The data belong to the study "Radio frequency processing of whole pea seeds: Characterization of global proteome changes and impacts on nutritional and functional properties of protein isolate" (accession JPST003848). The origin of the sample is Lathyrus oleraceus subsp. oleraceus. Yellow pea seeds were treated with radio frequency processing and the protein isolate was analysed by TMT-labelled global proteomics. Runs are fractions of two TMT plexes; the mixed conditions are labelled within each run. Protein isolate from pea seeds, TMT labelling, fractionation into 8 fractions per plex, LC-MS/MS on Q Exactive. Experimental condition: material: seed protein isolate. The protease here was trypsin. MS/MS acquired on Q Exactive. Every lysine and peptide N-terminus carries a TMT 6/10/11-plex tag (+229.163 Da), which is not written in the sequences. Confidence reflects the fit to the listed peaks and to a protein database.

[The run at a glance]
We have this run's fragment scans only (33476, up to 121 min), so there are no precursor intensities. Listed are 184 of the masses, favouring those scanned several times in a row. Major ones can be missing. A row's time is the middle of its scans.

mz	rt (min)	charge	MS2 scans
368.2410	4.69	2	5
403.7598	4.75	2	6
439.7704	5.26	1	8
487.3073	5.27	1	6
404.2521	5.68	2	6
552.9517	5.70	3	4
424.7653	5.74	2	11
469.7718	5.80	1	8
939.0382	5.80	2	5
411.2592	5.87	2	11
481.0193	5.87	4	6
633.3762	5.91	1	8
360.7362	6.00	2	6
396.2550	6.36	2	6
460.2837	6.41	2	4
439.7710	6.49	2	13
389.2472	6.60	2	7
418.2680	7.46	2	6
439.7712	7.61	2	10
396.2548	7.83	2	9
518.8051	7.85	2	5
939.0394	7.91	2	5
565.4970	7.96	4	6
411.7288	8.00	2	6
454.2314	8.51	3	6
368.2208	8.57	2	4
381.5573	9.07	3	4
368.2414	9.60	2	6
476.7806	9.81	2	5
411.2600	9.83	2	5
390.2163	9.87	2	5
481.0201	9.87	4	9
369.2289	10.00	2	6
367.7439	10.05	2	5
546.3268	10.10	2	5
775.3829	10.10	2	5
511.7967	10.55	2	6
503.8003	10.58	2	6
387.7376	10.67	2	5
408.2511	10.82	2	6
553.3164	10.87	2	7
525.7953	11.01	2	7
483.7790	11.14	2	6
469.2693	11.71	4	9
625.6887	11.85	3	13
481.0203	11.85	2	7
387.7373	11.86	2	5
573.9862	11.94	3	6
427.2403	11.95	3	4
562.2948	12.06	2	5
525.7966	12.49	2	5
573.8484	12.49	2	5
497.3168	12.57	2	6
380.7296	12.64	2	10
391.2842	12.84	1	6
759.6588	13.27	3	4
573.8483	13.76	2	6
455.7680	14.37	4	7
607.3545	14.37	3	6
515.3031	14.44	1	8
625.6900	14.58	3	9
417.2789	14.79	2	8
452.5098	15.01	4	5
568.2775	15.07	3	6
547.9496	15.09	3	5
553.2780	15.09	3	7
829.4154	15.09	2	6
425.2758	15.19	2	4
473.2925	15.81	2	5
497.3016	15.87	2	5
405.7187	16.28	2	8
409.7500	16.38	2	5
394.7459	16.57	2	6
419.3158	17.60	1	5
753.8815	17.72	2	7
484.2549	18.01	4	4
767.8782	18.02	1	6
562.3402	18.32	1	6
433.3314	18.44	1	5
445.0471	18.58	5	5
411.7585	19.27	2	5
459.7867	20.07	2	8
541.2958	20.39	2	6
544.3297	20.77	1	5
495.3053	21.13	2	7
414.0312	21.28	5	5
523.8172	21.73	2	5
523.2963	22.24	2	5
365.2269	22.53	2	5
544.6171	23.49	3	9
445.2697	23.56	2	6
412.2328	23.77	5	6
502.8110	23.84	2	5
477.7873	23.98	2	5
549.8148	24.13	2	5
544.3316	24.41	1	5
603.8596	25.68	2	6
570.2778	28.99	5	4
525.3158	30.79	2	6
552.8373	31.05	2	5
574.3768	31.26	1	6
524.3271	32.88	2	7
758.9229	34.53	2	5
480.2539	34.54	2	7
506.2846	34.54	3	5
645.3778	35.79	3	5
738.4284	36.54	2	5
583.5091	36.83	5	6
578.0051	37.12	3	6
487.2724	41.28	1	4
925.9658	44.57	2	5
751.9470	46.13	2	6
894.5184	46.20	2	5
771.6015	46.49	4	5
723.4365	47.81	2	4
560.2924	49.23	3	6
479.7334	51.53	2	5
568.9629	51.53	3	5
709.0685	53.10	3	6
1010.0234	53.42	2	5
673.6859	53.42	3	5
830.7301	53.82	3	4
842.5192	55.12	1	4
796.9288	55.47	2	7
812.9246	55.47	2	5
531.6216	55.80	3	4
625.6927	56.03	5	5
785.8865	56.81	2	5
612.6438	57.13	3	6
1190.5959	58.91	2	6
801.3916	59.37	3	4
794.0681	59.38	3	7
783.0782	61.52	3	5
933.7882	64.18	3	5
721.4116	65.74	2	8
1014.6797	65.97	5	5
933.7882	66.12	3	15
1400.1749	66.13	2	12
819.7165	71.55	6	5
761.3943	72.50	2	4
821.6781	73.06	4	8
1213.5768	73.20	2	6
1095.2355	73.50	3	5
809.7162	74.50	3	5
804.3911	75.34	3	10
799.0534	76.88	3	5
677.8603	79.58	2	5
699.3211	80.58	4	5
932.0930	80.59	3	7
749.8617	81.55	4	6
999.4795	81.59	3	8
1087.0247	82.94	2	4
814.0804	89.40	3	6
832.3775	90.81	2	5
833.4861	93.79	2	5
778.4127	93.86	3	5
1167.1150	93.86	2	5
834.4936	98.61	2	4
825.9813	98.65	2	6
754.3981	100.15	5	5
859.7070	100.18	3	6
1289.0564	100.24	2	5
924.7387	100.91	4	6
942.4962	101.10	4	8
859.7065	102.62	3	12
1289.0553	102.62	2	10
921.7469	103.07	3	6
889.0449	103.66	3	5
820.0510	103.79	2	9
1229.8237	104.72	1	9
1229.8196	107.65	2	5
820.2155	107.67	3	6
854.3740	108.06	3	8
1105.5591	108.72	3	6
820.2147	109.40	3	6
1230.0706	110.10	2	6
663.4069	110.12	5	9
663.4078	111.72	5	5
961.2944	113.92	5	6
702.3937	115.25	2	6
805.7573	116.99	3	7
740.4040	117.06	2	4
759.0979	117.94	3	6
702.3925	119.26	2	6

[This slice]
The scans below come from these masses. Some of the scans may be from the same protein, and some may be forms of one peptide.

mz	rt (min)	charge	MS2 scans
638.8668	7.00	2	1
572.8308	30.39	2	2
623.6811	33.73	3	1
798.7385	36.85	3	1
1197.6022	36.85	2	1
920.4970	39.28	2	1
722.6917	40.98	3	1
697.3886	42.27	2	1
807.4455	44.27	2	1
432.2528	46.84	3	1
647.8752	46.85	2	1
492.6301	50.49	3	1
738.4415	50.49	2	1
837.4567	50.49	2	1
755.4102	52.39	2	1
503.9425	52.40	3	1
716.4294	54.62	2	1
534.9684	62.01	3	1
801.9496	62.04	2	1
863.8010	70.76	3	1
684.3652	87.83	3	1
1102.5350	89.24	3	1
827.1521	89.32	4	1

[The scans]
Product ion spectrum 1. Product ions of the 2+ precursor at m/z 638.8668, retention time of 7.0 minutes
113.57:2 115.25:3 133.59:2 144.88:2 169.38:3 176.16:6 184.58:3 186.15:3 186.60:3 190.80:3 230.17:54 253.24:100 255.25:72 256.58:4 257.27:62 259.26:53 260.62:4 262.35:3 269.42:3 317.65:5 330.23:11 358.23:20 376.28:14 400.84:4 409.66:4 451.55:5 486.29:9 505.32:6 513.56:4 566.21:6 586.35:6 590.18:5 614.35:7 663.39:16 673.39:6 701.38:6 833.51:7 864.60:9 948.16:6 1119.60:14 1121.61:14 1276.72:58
Possible peptides:
1. QQQSAEK (98%)
Protein: proline--tRNA ligase (KIW84_030807, A0A9D4XU55)
Ion assignments: 1276.72: prec, 230.17: whole tag, 358.23: b1, 663.39: y4, 376.28: y1, 330.23: a1, 486.29: b2, 614.35: b3, 701.38: b4, 673.39: a4, 586.35: a3, 505.32: y2

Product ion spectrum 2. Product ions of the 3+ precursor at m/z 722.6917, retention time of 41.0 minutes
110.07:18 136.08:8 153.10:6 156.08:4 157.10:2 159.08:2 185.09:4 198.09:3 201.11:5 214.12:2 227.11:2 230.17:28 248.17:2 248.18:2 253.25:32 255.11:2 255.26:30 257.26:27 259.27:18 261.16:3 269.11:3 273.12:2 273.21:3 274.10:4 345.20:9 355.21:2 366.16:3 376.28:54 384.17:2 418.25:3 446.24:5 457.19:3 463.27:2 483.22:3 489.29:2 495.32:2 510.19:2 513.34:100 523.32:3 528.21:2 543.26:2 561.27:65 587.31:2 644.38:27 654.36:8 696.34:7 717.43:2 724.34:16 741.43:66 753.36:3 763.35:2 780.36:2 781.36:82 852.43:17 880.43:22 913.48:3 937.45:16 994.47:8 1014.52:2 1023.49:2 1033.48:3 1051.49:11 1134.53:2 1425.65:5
Possible peptides:
1. DTDYGVGGGTTGDPMHK (99%)
Protein: Uncharacterized protein (KIW84_064889, A0A9D4WDY2)
Ion assignments: 513.34: y2, 781.36: b5, 741.43: y4, 561.27: b3, 376.28: y1, 230.17: whole tag, 644.38: y3, 880.43: b6, 110.07: Imm-H, 852.43: a6, 724.34: b4, 937.45: b7, 1051.49: b9, 345.20: b1, 994.47: b8, 136.08: Imm-Y, 696.34: a4, 446.24: b2, 1425.65: b13, 274.10: int TGD, 269.11: int MH, 418.25: a2, 1033.48: b9-H2O, 753.36: a5, 913.48: y6, 366.16: int PMH, 159.08: int GT, 1134.53: b10-H2O, 157.10: int GV, 495.32: y2-H2O, 543.26: b3-H2O, 1014.52: y7, 214.12: int GVG, 273.12: int GGGT, 763.35: b5-H2O, 1023.49: a9

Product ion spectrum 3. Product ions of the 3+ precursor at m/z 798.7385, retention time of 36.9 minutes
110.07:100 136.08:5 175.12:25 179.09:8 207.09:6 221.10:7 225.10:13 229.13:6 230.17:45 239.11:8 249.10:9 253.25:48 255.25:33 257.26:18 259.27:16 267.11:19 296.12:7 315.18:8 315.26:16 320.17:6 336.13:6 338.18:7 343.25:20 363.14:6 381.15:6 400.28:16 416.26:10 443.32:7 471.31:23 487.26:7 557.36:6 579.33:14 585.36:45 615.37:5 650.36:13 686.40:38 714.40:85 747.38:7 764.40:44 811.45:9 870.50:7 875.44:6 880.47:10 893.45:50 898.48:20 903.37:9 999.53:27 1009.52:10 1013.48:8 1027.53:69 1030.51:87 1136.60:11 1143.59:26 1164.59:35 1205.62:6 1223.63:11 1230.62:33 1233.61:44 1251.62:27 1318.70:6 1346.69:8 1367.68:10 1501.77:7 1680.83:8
Possible peptides:
1. IGANEPSEHSIHENAYGLAR (99%)
Protein: Fructose-bisphosphate aldolase, cytoplasmic isozyme 2 (P46257)
Ion assignments: 110.07: Imm-H, 1030.51: y9, 714.40: b5, 1027.53: b8, 893.45: y8, 230.17: whole tag, 585.36: b4, 764.40: y7, 1233.61: b10-H2O, 686.40: a5, 1164.59: b9, 1230.62: y11, 1251.62: b10, 999.53: a8, 1143.59: y10, 175.12: y1, 471.31: b3, 343.25: b1, 898.48: b7, 267.11: int EH, 400.28: b2, 315.26: a1, 579.33: y5, 225.10: int HS, 650.36: y6, 1136.60: a9, 1223.63: a10, 880.47: b7-H2O, 1367.68: y12, 416.26: y4, 1009.52: b8-H2O, 249.10: int EH-H2O, 811.45: b6, 1346.69: b11-H2O, 1013.48: y9-NH3, 239.11: int EH-CO, 443.32: a3, 747.38: y7-NH3, 1501.77: b12, 338.18: int HSI, 320.17: int HSI-H2O, 557.36: a4, 381.15: int HEN, 363.14: int HEN-H2O, 207.09: int HS-H2O, 875.44: y8-H2O, 229.13: y2-NH3, 136.08: Imm-Y

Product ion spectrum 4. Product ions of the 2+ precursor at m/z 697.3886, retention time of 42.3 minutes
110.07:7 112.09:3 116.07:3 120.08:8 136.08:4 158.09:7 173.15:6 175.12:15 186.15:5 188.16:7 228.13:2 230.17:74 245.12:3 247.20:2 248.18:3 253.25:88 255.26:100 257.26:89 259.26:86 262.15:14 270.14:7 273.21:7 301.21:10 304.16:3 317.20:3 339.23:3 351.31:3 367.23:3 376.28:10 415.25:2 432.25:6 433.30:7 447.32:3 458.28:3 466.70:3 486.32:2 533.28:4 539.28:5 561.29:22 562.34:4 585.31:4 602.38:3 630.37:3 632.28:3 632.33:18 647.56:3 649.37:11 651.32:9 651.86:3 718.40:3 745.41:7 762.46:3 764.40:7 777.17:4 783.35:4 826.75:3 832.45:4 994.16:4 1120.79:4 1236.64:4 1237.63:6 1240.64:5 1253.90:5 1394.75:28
Possible peptides:
1. AMEAISEGK (90%)
Protein: STI1 domain-containing protein (KIW84_042089, A0A9D4XES0)
Ion assignments: 230.17: whole tag, 561.29: b3, 632.33: b4, 649.37: y4, 301.21: b1, 376.28: y1, 745.41: b5, 273.21: a1, 433.30: y2, 432.25: b2, 562.34: y3, 832.45: b6, 762.46: y5

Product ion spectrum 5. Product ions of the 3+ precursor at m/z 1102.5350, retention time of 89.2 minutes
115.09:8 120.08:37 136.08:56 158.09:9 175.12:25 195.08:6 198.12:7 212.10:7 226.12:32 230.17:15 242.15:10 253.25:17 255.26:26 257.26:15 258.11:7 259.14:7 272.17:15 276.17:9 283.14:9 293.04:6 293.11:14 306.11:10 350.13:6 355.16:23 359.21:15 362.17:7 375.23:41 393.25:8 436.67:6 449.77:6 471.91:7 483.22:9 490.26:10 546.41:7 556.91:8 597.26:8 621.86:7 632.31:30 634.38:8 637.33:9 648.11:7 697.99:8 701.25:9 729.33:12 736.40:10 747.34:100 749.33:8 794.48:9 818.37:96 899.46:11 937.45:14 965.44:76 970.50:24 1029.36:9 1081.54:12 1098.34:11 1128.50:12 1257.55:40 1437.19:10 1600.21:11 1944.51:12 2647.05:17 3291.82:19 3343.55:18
Possible peptides:
1. ESADDAFYELQNPQEQIQAYVFDVTR (99%)
Protein: Hypersensitive-induced response protein 4 (KIW84_013176, A0A9D5BJB3)
Ion assignments: 747.34: b5, 818.37: b6, 965.44: b7, 136.08: Imm-Y, 375.23: y3, 1257.55: b9, 120.08: Imm-F, 226.12: int PQ, 632.31: b4, 175.12: y1, 970.50: y8, 355.16: int PQE, 359.21: b1, 230.17: whole tag, 293.11: int YE, 937.45: a7, 1081.54: y9-NH3, 729.33: b5-H2O, 1128.50: b8, 899.46: y7, 736.40: y6, 490.26: y4, 242.15: int LQ, 276.17: y2, 483.22: int PQEQ, 158.09: y1-NH3, 637.33: y5, 362.17: int VFD, 259.14: y2-NH3, 198.12: int PQ-CO, 212.10: int NP, 258.11: int QE

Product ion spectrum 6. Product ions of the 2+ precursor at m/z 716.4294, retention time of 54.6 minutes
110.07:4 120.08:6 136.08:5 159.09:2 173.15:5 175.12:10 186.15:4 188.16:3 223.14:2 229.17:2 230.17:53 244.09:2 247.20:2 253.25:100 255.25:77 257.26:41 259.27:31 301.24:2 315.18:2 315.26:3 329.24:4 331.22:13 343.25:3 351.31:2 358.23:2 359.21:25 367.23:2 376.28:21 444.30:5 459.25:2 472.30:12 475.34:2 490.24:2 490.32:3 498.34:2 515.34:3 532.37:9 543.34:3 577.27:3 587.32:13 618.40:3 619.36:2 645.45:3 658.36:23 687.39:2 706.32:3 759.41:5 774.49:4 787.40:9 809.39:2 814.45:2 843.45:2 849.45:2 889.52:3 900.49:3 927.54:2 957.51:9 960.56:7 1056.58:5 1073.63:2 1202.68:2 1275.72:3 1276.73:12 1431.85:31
Possible peptides:
1. ELADELGVK (99%)
Protein: Eukaryotic translation initiation factor 5B (KIW84_065224, A0A9D4WGF9)
Ion assignments: 230.17: whole tag, 1431.85: prec, 359.21: b1, 658.36: b4, 376.28: y1, 331.22: a1, 472.30: b2, 957.51: b7, 787.40: b5, 532.37: y3, 960.56: y7, 444.30: a2, 759.41: a5, 1056.58: b8, 774.49: y5, 900.49: b6, 543.34: b3, 645.45: y4, 889.52: y6, 515.34: a3, 475.34: y2

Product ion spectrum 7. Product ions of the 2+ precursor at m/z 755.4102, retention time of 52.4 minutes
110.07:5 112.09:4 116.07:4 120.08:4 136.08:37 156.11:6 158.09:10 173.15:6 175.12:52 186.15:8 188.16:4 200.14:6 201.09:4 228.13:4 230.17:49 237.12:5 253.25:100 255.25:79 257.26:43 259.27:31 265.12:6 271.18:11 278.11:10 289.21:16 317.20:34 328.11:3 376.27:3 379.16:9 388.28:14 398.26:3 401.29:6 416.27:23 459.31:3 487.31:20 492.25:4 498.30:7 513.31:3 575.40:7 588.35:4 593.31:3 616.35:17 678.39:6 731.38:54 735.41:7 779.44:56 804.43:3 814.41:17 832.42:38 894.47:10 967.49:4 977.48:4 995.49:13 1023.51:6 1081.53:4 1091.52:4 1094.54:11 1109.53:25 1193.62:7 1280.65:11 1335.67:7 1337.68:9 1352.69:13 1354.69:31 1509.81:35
Possible peptides:
1. SVAEDTYNILR (99%)
Protein: Outer envelope pore protein 16 (KIW84_057846, A0A9D4X498)
Ion assignments: 779.44: y6, 731.38: b5, 175.12: y1, 230.17: whole tag, 832.42: b6, 136.08: Imm-Y, 1509.81: prec, 317.20: b1, 1109.53: b8, 416.27: b2, 487.31: b3, 616.35: b4, 814.41: b6-H2O, 289.21: a1, 388.28: a2, 995.49: b7, 1094.54: y9, 271.18: y2-NH3, 158.09: y1-NH3, 278.11: int YN, 894.47: y7, 379.16: int TYN, 1193.62: y10, 498.30: y4-NH3, 200.14: int NI-CO, 265.12: int TY, 1023.51: y8, 678.39: y5, 401.29: y3, 237.12: int TY-CO, 112.09: Imm-R-NH3, 228.13: int NI, 201.09: int AE, 1081.53: a8, 977.48: b7-H2O, 967.49: a7, 588.35: a4, 492.25: int TYNI, 1091.52: b8-H2O, 459.31: a3, 398.26: b2-H2O, 804.43: a6

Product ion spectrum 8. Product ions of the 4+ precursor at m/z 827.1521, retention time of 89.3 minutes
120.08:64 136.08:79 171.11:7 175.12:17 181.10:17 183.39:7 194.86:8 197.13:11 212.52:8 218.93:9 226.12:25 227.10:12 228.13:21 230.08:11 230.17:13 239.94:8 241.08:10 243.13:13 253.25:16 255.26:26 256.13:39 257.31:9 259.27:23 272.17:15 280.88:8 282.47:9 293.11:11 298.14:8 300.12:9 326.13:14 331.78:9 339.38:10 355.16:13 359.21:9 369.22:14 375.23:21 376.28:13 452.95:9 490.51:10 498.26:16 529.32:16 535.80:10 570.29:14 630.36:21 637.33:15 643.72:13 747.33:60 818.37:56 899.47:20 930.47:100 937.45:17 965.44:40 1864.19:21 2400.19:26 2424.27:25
Same neutral mass as scan 5, at another charge and at about the same time. Recurring here: that scan's b1, b5, b6, b7, y1, y3, y5 and y7.
Possible peptides:
1. ESADDAFYELQNPQEQIQAYVFDVTR (90%)
Protein: Hypersensitive-induced response protein 4 (KIW84_013176, A0A9D5BJB3)
Ion assignments: 136.08: Imm-Y, 120.08: Imm-F, 747.33: b5, 818.37: b6, 965.44: b7, 375.23: y3, 899.47: y7, 937.45: a7, 175.12: y1, 637.33: y5, 230.17: whole tag, 355.16: int PQE, 359.21: b1

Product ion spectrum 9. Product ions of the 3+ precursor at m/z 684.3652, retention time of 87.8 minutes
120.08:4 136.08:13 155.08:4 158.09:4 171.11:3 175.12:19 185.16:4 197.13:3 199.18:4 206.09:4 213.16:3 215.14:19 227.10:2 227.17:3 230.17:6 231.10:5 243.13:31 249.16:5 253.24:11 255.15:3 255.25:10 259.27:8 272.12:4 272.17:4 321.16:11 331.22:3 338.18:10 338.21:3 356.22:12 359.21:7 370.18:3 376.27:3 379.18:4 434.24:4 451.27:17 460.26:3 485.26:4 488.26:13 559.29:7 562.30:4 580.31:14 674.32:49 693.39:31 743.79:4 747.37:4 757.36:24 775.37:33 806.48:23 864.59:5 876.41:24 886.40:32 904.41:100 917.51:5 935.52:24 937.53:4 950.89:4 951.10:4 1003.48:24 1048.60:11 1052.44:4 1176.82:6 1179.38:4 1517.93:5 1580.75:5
Possible peptides:
1. EEADTEVLEILELYR (99%)
Protein: proline--tRNA ligase (KIW84_030807, A0A9D4XU55)
Ion assignments: 904.41: b6, 674.32: b4, 775.37: b5, 886.40: b6-H2O, 693.39: y5, 243.13: int LE, 1003.48: b7, 876.41: a6, 757.36: b5-H2O, 935.52: y7, 806.48: y6, 215.14: int LE-CO, 175.12: y1, 451.27: y3, 580.31: y4, 488.26: b2, 136.08: Imm-Y, 356.22: int LEI, 321.16: y2-NH3, 1048.60: y8, 338.18: y2, 559.29: b3, 359.21: b1, 230.17: whole tag, 917.51: y7-H2O, 231.10: int TE, 158.09: y1-NH3, 199.18: int IL-CO, 747.37: a5, 562.30: y4-H2O, 185.16: int VL-CO, 485.26: int EILE, 434.24: y3-NH3, 331.22: a1, 213.16: int VL, 338.21: int LEI-H2O, 460.26: a2, 227.17: int IL

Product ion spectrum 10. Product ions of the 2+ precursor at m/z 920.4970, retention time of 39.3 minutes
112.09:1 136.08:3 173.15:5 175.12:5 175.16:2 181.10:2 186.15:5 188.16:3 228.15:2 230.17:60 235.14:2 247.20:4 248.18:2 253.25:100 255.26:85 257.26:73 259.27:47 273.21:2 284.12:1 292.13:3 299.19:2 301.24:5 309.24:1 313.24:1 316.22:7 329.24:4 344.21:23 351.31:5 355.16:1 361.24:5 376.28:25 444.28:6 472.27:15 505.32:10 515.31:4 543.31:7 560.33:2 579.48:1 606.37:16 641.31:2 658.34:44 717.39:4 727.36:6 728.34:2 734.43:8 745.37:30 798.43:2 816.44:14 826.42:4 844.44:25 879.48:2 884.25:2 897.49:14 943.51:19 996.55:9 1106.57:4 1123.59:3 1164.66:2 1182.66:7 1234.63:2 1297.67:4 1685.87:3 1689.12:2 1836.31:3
Possible peptides:
1. NQADSVVYQTEK (99%)
Protein: Stromal 70 kDa heat shock-related protein, chloroplastic (HSP70, Q02028)
Ion assignments: 230.17: whole tag, 658.34: b4, 745.37: b5, 844.44: b6, 376.28: y1, 344.21: b1, 943.51: b7, 606.37: y3, 472.27: b2, 897.49: y5, 816.44: a6, 505.32: y2, 996.55: y6, 734.43: y4, 316.22: a1, 543.31: b3, 1182.66: y8, 444.28: a2, 727.36: b5-H2O, 1106.57: b8, 826.42: b6-H2O, 515.31: a3, 1297.67: y9, 136.08: Imm-Y, 1234.63: b9, 641.31: b4-NH3, 728.34: b5-NH3, 879.48: y5-H2O

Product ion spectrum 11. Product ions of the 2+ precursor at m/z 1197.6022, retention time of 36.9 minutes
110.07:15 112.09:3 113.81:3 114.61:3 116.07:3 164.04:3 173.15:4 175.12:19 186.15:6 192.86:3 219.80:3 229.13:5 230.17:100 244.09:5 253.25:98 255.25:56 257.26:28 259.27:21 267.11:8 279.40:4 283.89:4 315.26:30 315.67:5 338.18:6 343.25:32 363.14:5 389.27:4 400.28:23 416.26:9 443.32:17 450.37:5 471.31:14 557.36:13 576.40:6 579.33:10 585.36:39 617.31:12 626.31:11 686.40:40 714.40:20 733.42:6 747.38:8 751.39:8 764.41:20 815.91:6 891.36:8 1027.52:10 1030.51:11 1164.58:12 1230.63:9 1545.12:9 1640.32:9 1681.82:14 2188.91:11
Same neutral mass as scan 3, at another charge and at about the same time. The peaks in common include that scan's b8, b9, y1, y4, y5, y7, y9 and y11.
Possible peptides:
1. IGANEPSEHSIHENAYGLAR (99%)
Protein: Fructose-bisphosphate aldolase, cytoplasmic isozyme 2 (P46257)
Ion assignments: 230.17: whole tag, 686.40: a5, 585.36: b4, 343.25: b1, 315.26: a1, 400.28: b2, 764.41: y7, 714.40: b5, 175.12: y1, 443.32: a3, 110.07: Imm-H, 471.31: b3, 557.36: a4, 617.31: b10-H2O 2+, 1164.58: b9, 626.31: b10 2+, 1030.51: y9, 1027.52: b8, 579.33: y5, 1230.63: y11, 416.26: y4, 751.39: b12 2+, 267.11: int EH, 747.38: y7-NH3, 815.91: b13 2+, 338.18: int HSI, 229.13: y2-NH3, 244.09: int NE, 112.09: Imm-R-NH3

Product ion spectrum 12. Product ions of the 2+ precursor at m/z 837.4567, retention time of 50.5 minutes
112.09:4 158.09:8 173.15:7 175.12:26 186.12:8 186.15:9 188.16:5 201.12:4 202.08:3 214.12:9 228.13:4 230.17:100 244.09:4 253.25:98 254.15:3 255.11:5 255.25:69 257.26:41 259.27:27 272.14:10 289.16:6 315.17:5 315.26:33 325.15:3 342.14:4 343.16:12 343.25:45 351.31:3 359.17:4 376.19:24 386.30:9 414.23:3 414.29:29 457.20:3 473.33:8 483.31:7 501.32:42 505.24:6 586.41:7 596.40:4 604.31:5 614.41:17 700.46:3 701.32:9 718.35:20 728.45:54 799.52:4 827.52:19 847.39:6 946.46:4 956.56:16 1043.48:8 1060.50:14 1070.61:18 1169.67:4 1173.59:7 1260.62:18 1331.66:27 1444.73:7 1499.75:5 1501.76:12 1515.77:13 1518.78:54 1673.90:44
Possible peptides:
1. LASINVENVESNR (99%)
Protein: a variant or close relative of Fructose-bisphosphate aldolase, cytoplasmic isozyme 2 (P46257)
Ion assignments: 230.17: whole tag, 728.45: b5, 343.25: b1, 1673.90: prec, 501.32: b3, 315.26: a1, 414.29: b2, 1331.66: y12, 175.12: y1, 376.19: y3, 718.35: y6, 827.52: b6, 1070.61: b8, 1260.62: y11, 614.41: b4, 956.56: b7, 1060.50: y9, 343.16: int NVE, 272.14: y2-NH3, 701.32: y6-NH3, 386.30: a2, 214.12: int NV, 158.09: y1-NH3, 473.33: a3, 1043.48: y9-NH3, 186.12: int NV-CO, 586.41: a4, 483.31: b3-H2O, 1173.59: y10, 505.24: y4, 289.16: y2, 847.39: y7, 604.31: y5, 315.17: int SIN, 228.13: int IN, 359.17: y3-NH3, 946.46: y8, 112.09: Imm-R-NH3, 244.09: int EN, 1169.67: b9, 799.52: a6, 596.40: b4-H2O, 201.12: int SI, 202.08: int SN, 325.15: int NVE-H2O, 700.46: a5, 414.23: int SINV, 457.20: int NVEN

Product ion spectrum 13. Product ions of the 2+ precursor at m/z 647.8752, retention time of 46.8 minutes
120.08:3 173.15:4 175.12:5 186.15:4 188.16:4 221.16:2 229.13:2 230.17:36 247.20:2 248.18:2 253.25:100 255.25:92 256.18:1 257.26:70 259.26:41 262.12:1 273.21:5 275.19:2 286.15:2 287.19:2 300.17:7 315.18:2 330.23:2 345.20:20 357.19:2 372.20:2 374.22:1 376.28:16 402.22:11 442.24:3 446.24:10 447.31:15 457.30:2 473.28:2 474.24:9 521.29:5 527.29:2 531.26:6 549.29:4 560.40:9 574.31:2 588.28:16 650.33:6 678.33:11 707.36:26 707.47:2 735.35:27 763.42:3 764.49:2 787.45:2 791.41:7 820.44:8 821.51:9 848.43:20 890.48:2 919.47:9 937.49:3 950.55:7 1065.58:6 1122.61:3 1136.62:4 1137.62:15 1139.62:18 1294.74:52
Possible peptides:
1. DEGGFLAK (99%)
Protein: Peroxygenase (KIW84_063752, A0A9D4W9R0)
Ion assignments: 1294.74: prec, 230.17: whole tag, 735.35: b5, 707.36: a5, 848.43: b6, 345.20: b1, 376.28: y1, 588.28: b4, 447.31: y2, 446.24: a2, 821.51: y6, 919.47: b7, 474.24: b2, 560.40: y3, 820.44: a6, 950.55: y7, 531.26: b3, 120.08: Imm-F, 707.47: y4, 764.49: y5, 262.12: int GGF

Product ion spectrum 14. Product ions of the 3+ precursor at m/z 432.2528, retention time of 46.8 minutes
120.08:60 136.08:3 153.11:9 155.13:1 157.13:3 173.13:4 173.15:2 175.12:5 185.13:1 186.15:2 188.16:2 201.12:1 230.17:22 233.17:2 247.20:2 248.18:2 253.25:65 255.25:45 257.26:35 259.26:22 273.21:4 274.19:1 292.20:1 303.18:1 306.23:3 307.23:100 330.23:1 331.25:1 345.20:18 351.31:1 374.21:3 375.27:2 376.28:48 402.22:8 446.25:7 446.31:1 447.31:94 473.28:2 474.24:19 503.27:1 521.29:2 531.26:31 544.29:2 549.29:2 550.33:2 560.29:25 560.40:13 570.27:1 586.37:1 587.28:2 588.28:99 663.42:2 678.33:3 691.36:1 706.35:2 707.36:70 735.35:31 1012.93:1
The same neutral mass as scan 13, at another charge and at about the same time. Shared peaks include that scan's b1, b2, b3, b4, b5, y1, y2 and y3.
Possible peptides:
1. DEGGFLAK (99%)
Protein: Peroxygenase (KIW84_063752, A0A9D4W9R0)
Ion assignments: 588.28: b4, 447.31: y2, 707.36: a5, 120.08: Imm-F, 376.28: y1, 531.26: b3, 735.35: b5, 560.29: a4, 230.17: whole tag, 474.24: b2, 345.20: b1, 560.40: y3, 446.25: a2, 157.13: int LA-CO, 570.27: b4-H2O, 503.27: a3, 185.13: int LA

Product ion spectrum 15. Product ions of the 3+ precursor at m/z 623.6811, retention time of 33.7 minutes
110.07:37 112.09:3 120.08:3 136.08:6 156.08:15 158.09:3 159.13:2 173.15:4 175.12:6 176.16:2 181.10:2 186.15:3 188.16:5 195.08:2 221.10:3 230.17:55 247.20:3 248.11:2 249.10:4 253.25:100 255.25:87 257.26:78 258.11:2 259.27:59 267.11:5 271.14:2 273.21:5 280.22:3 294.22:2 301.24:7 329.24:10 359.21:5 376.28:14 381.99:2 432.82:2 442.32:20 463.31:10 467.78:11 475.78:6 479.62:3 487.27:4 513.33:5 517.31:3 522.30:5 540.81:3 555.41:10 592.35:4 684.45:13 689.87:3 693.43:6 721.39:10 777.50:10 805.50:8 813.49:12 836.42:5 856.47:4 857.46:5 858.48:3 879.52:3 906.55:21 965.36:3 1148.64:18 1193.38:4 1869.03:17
Possible peptides:
1. KMSEVDEESK (90%)
Protein: Stromal 70 kDa heat shock-related protein, chloroplastic (HSP70, Q02028)
Ion assignments: 230.17: whole tag, 1148.64: b6, 1869.03: prec, 376.28: y1, 467.78: b4 2+, 777.50: a3, 721.39: y4, 463.31: y2, 805.50: b3, 836.42: y5, 592.35: y3, 517.31: b5 2+, 294.22: b1 2+

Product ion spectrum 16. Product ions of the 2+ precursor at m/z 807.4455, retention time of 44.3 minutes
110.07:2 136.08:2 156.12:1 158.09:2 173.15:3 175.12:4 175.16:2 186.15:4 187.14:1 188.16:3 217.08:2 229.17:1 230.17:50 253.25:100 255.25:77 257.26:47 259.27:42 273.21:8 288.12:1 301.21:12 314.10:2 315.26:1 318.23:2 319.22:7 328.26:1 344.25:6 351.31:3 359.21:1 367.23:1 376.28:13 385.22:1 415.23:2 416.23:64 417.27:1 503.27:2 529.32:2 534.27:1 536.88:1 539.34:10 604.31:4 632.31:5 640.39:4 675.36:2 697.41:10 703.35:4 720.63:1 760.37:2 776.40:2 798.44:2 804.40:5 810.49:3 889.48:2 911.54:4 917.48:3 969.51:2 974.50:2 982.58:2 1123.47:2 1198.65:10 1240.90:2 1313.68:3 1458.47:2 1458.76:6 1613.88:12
Possible peptides:
1. AN(+0.98)SEATLGTYK (99%)
Protein: Fructose-bisphosphate aldolase, cytoplasmic isozyme 2 (P46257)
Ion assignments: 416.23: b2, 230.17: whole tag, 376.28: y1, 1613.88: prec, 301.21: b1, 1198.65: y9, 697.41: y4, 539.34: y2, 273.21: a1, 804.40: b6, 632.31: b4, 604.31: a4, 640.39: y3, 911.54: y6, 703.35: b5, 810.49: y5, 917.48: b7, 1313.68: y10, 503.27: b3, 798.44: prec-H2O 2+, 974.50: b8, 982.58: y7, 136.08: Imm-Y, 675.36: a5, 889.48: a7, 776.40: a6, 288.12: int SEA

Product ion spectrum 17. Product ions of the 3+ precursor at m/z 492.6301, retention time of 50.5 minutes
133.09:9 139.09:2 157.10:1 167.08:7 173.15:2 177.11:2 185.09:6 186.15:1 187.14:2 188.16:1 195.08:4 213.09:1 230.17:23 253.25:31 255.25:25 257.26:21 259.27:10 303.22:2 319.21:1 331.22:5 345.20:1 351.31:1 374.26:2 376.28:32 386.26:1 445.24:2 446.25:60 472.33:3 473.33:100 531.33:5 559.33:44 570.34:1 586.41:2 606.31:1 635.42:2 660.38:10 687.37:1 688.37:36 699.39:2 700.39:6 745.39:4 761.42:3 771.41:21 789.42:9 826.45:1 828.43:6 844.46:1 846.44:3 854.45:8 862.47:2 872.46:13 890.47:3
Possible peptides:
1. TDLETTLPK (99%)
Protein: Peroxygenase (KIW84_063752, A0A9D4W9R0)
Ion assignments: 473.33: y2, 446.25: b2, 559.33: b3, 688.37: b4, 376.28: y1, 230.17: whole tag, 771.41: b5-H2O, 872.46: b6-H2O, 660.38: a4, 789.42: b5, 531.33: a3, 331.22: b1, 890.47: b6, 761.42: a5, 862.47: a6, 586.41: y3, 303.22: a1

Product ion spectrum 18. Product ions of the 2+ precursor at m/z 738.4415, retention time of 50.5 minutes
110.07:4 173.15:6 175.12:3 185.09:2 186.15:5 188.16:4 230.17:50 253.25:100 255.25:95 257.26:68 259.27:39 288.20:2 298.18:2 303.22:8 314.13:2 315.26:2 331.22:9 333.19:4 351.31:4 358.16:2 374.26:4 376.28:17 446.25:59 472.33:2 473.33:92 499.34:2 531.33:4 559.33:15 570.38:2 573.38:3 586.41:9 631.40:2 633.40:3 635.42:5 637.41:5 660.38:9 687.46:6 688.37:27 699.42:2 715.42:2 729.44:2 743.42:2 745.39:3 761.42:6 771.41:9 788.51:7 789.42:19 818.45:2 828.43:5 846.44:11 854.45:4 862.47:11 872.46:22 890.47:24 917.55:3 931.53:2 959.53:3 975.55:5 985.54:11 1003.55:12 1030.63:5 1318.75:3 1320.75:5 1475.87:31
The same neutral mass as scan 17, at another charge and at about the same time. Recurring here: scan 17's b2, b3, b4, b5, b6, y1, y2 and y3.
Possible peptides:
1. TDLETTLPK (99%)
Protein: Peroxygenase (KIW84_063752, A0A9D4W9R0)
Ion assignments: 473.33: y2, 446.25: b2, 230.17: whole tag, 1475.87: prec, 688.37: b4, 890.47: b6, 872.46: b6-H2O, 789.42: b5, 376.28: y1, 559.33: b3, 1003.55: b7, 985.54: b7-H2O, 862.47: a6, 771.41: b5-H2O, 331.22: b1, 586.41: y3, 660.38: a4, 303.22: a1, 788.51: y5, 761.42: a5, 687.46: y4, 975.55: a7, 1030.63: y7, 531.33: a3, 917.55: y6, 729.44: prec-H2O 2+, 358.16: int DLE

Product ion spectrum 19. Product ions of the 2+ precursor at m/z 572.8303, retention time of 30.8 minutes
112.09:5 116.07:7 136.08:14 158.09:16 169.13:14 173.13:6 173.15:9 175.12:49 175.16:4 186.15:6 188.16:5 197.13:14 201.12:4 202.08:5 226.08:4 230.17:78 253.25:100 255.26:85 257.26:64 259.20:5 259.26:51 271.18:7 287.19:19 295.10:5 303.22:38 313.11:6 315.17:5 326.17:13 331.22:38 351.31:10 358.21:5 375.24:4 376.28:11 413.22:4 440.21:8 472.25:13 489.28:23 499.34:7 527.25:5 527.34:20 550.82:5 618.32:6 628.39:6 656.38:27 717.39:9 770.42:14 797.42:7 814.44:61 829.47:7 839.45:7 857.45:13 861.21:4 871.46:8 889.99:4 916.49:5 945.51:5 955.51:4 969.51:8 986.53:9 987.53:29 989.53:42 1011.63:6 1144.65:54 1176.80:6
Possible peptides:
1. TPVENSLR (99%)
Protein: Stromal 70 kDa heat shock-related protein, chloroplastic (HSP70, Q02028)
Ion assignments: 230.17: whole tag, 814.44: y7, 1144.65: prec, 175.12: y1, 331.22: b1, 303.22: a1, 656.38: b4, 489.28: y4, 527.34: b3, 158.09: y1-NH3, 770.42: b5, 857.45: b6, 472.25: y4-NH3, 326.17: int PVE, 717.39: y6, 440.21: int PVEN, 829.47: a6, 499.34: a3, 271.18: y2-NH3, 797.42: y7-NH3, 839.45: b6-H2O, 618.32: y5, 628.39: a4, 358.21: y3-NH3, 112.09: Imm-R-NH3, 315.17: int NSL, 527.25: int PVENS, 375.24: y3

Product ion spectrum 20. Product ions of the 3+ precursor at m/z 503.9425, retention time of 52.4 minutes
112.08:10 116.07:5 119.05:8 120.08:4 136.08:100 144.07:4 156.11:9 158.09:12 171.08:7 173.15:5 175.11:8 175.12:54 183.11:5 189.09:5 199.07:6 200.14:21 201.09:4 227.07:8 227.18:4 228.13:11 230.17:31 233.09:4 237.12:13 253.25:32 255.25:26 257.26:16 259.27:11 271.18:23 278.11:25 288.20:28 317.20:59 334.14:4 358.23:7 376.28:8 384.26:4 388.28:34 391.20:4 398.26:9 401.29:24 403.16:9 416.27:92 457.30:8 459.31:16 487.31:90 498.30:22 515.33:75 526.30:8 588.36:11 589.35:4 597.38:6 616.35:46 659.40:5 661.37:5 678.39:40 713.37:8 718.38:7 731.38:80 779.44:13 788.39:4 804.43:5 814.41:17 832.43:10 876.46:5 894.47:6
Same neutral mass as scan 7, in a different charge state and at about the same time. Shared peaks include scan 7's b4, b5, b6, y1, y3, y5, y6 and y7.
Possible peptides:
1. SVAEDTYNILR (99%)
Protein: Outer envelope pore protein 16 (KIW84_057846, A0A9D4X498)
Ion assignments: 136.08: Imm-Y, 416.27: b2, 487.31: b3, 731.38: b5, 515.33: y4, 317.20: b1, 175.12: y1, 616.35: b4, 678.39: y5, 388.28: a2, 230.17: whole tag, 288.20: y2, 278.11: int YN, 401.29: y3, 271.18: y2-NH3, 498.30: y4-NH3, 200.14: int NI-CO, 814.41: b6-H2O, 459.31: a3, 779.44: y6, 158.09: y1-NH3, 588.36: a4, 228.13: int NI, 832.43: b6, 398.26: b2-H2O, 713.37: b5-H2O, 894.47: y7, 876.46: y7-H2O, 661.37: y5-NH3, 804.43: a6, 201.09: int AE, 227.18: int IL, 391.20: int YNI, 384.26: y3-NH3

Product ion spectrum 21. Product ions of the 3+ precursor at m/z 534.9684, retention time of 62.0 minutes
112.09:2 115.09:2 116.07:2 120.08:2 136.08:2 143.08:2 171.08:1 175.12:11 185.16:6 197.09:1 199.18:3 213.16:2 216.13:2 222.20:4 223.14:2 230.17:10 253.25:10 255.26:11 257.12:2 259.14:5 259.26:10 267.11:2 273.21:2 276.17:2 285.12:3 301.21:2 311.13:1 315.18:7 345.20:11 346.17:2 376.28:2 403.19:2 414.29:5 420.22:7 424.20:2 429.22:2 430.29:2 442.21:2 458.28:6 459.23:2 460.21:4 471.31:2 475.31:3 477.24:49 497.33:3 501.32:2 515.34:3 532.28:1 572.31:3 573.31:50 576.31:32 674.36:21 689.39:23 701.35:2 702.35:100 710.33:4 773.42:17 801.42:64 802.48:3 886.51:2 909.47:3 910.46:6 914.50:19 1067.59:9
Possible peptides:
1. DIDEVILVGGSTR (99%)
Protein: Stromal 70 kDa heat shock-related protein, chloroplastic (HSP70, Q02028)
Ion assignments: 702.35: b4, 801.42: b5, 573.31: b3, 477.24: y5, 576.31: y6, 689.39: y7, 674.36: a4, 914.50: b6, 773.42: a5, 345.20: b1, 175.12: y1, 230.17: whole tag, 420.22: y4, 458.28: b2, 185.16: int VI-CO, 259.14: y2-NH3, 460.21: y5-NH3, 802.48: y8, 886.51: a6, 430.29: a2, 459.23: y5-H2O, 403.19: y4-NH3, 346.17: y3-NH3, 112.09: Imm-R-NH3, 213.16: int VI, 276.17: y2

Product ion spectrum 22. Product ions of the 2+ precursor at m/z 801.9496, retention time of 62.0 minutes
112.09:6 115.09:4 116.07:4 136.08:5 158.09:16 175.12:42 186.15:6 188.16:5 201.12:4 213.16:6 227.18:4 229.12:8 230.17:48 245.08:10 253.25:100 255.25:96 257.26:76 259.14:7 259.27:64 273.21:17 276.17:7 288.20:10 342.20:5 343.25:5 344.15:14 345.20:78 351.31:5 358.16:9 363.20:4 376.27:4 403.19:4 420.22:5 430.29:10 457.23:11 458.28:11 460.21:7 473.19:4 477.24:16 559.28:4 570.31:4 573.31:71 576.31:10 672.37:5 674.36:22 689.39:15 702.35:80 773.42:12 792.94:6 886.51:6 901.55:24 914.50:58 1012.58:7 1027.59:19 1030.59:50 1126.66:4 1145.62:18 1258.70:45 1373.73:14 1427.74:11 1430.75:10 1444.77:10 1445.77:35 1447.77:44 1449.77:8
Same neutral mass as scan 21, in a different charge state and at about the same time. Shared peaks include that scan's b4, b6, y1, y2, y4, y5, y6 and y7.
Possible peptides:
1. DIDEVILVGGSTR (99%)
Protein: Stromal 70 kDa heat shock-related protein, chloroplastic (HSP70, Q02028)
Ion assignments: 702.35: b4, 345.20: b1, 573.31: b3, 914.50: b6, 1030.59: y10, 230.17: whole tag, 1258.70: y12, 175.12: y1, 901.55: y9, 674.36: a4, 1027.59: b7, 1145.62: y11, 158.09: y1-NH3, 477.24: y5, 689.39: y7, 344.15: int DEV, 458.28: b2, 457.23: int IDEV, 576.31: y6, 430.29: a2, 245.08: int DE, 358.16: int IDE, 229.12: int ID, 259.14: y2-NH3, 460.21: y5-NH3, 276.17: y2, 1012.58: y10-H2O, 886.51: a6, 213.16: int VI, 112.09: Imm-R-NH3, 792.94: prec-H2O 2+, 672.37: y7-NH3, 342.20: int EVI, 420.22: y4, 227.18: int IL, 559.28: y6-NH3, 363.20: y3, 201.12: int ID-CO, 403.19: y4-NH3, 1126.66: b8

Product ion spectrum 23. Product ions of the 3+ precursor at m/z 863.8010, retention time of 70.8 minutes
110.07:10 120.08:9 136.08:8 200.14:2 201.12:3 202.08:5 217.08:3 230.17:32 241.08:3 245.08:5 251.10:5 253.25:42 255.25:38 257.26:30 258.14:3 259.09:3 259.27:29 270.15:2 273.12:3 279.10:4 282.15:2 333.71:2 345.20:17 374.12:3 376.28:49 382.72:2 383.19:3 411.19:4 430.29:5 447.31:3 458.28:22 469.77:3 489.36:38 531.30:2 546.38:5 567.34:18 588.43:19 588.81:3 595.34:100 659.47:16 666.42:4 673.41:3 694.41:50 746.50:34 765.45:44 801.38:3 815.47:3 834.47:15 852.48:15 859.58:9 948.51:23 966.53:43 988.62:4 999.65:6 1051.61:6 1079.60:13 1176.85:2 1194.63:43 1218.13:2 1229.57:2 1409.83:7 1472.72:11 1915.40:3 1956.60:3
Possible peptides:
1. DLHVASNIDYDEEISAVLK (99%)
Protein: STI1 domain-containing protein (KIW84_042089, A0A9D4XES0)
Ion assignments: 595.34: b3, 694.41: b4, 376.28: y1, 765.45: b5, 1194.63: b9, 966.53: b7, 489.36: y2, 746.50: y5, 230.17: whole tag, 458.28: b2, 588.43: y3, 567.34: a3, 345.20: b1, 659.47: y4, 834.47: b6-H2O, 852.48: b6, 1079.60: b8, 1472.72: b11, 110.07: Imm-H, 859.58: y6, 136.08: Imm-Y, 1051.61: a8, 245.08: int DE, 430.29: a2, 251.10: int DY-CO, 202.08: int SN, 666.42: a4, 988.62: y7, 279.10: int DY, 217.08: int DE-CO, 588.81: b9-H2O 2+, 374.12: int DEE, 241.08: int EE-H2O, 259.09: int EE, 201.12: int IS, 258.14: int VAS, 801.38: b12 2+, 273.12: int ASN, 531.30: b8-H2O 2+

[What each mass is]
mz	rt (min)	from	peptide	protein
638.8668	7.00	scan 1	QQQSAEK	proline--tRNA ligase (A0A9D4XU55)
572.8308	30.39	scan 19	TPVENSLR	HSP70
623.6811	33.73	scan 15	KMSEVDEESK	HSP70
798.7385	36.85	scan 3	IGANEPSEHSIHENAYGLAR	Fructose-bisphosphate aldolase, cytoplasmic isozyme 2 (P46257)
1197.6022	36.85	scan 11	IGANEPSEHSIHENAYGLAR	Fructose-bisphosphate aldolase, cytoplasmic isozyme 2 (P46257)
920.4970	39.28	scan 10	NQADSVVYQTEK	HSP70
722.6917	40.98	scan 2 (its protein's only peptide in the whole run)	DTDYGVGGGTTGDPMHK	Uncharacterized protein (A0A9D4WDY2) (rests on one peptide)
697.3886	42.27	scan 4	AMEAISEGK	STI1 domain-containing protein (A0A9D4XES0)
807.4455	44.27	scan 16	AN(+0.98)SEATLGTYK	Fructose-bisphosphate aldolase, cytoplasmic isozyme 2 (P46257)
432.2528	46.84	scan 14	DEGGFLAK	Peroxygenase (A0A9D4W9R0)
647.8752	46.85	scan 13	DEGGFLAK	Peroxygenase (A0A9D4W9R0)
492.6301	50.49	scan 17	TDLETTLPK	Peroxygenase (A0A9D4W9R0)
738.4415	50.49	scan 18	TDLETTLPK	Peroxygenase (A0A9D4W9R0)
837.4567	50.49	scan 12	LASINVENVESNR	a variant or close relative of Fructose-bisphosphate aldolase, cytoplasmic isozyme 2 (P46257)
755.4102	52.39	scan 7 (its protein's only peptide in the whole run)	SVAEDTYNILR	Outer envelope pore protein 16 (A0A9D4X498) (rests on one peptide)
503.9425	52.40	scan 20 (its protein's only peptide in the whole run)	SVAEDTYNILR	Outer envelope pore protein 16 (A0A9D4X498) (rests on one peptide)
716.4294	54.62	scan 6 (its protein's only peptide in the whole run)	ELADELGVK	Eukaryotic translation initiation factor 5B (A0A9D4WGF9) (rests on one peptide)
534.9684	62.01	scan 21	DIDEVILVGGSTR	HSP70
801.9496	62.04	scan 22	DIDEVILVGGSTR	HSP70
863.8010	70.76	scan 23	DLHVASNIDYDEEISAVLK	STI1 domain-containing protein (A0A9D4XES0)
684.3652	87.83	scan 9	EEADTEVLEILELYR	proline--tRNA ligase (A0A9D4XU55)
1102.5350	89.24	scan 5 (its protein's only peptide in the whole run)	ESADDAFYELQNPQEQIQAYVFDVTR	Hypersensitive-induced response protein 4 (A0A9D5BJB3) (rests on one peptide)
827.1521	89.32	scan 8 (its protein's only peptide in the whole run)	ESADDAFYELQNPQEQIQAYVFDVTR	Hypersensitive-induced response protein 4 (A0A9D5BJB3) (rests on one peptide)

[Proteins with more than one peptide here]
- Scans 1 and 9: 2 peptides of proline--tRNA ligase (KIW84_030807, A0A9D4XU55). These scans cover residues 9-15 and 216-230 of its 533 residues.
- Scans 3, 11, 12 and 16: 3 peptides of Fructose-bisphosphate aldolase, cytoplasmic isozyme 2 (P46257) or of its close relatives.
- Scans 4 and 23: 2 peptides of STI1 domain-containing protein (KIW84_042089, A0A9D4XES0). These scans cover residues 121-129 and 204-222 of its 441 residues.
- Scans 10, 15, 19, 21 and 22: 4 peptides of Stromal 70 kDa heat shock-related protein, chloroplastic (HSP70, Q02028). These scans cover residues 142-151, 379-386, 394-406 and 598-609 of its 706 residues.
- Scans 13, 14, 17 and 18: 2 peptides of Peroxygenase (KIW84_063752, A0A9D4W9R0). These scans cover residues 27-35 and 205-212 of its 241 residues.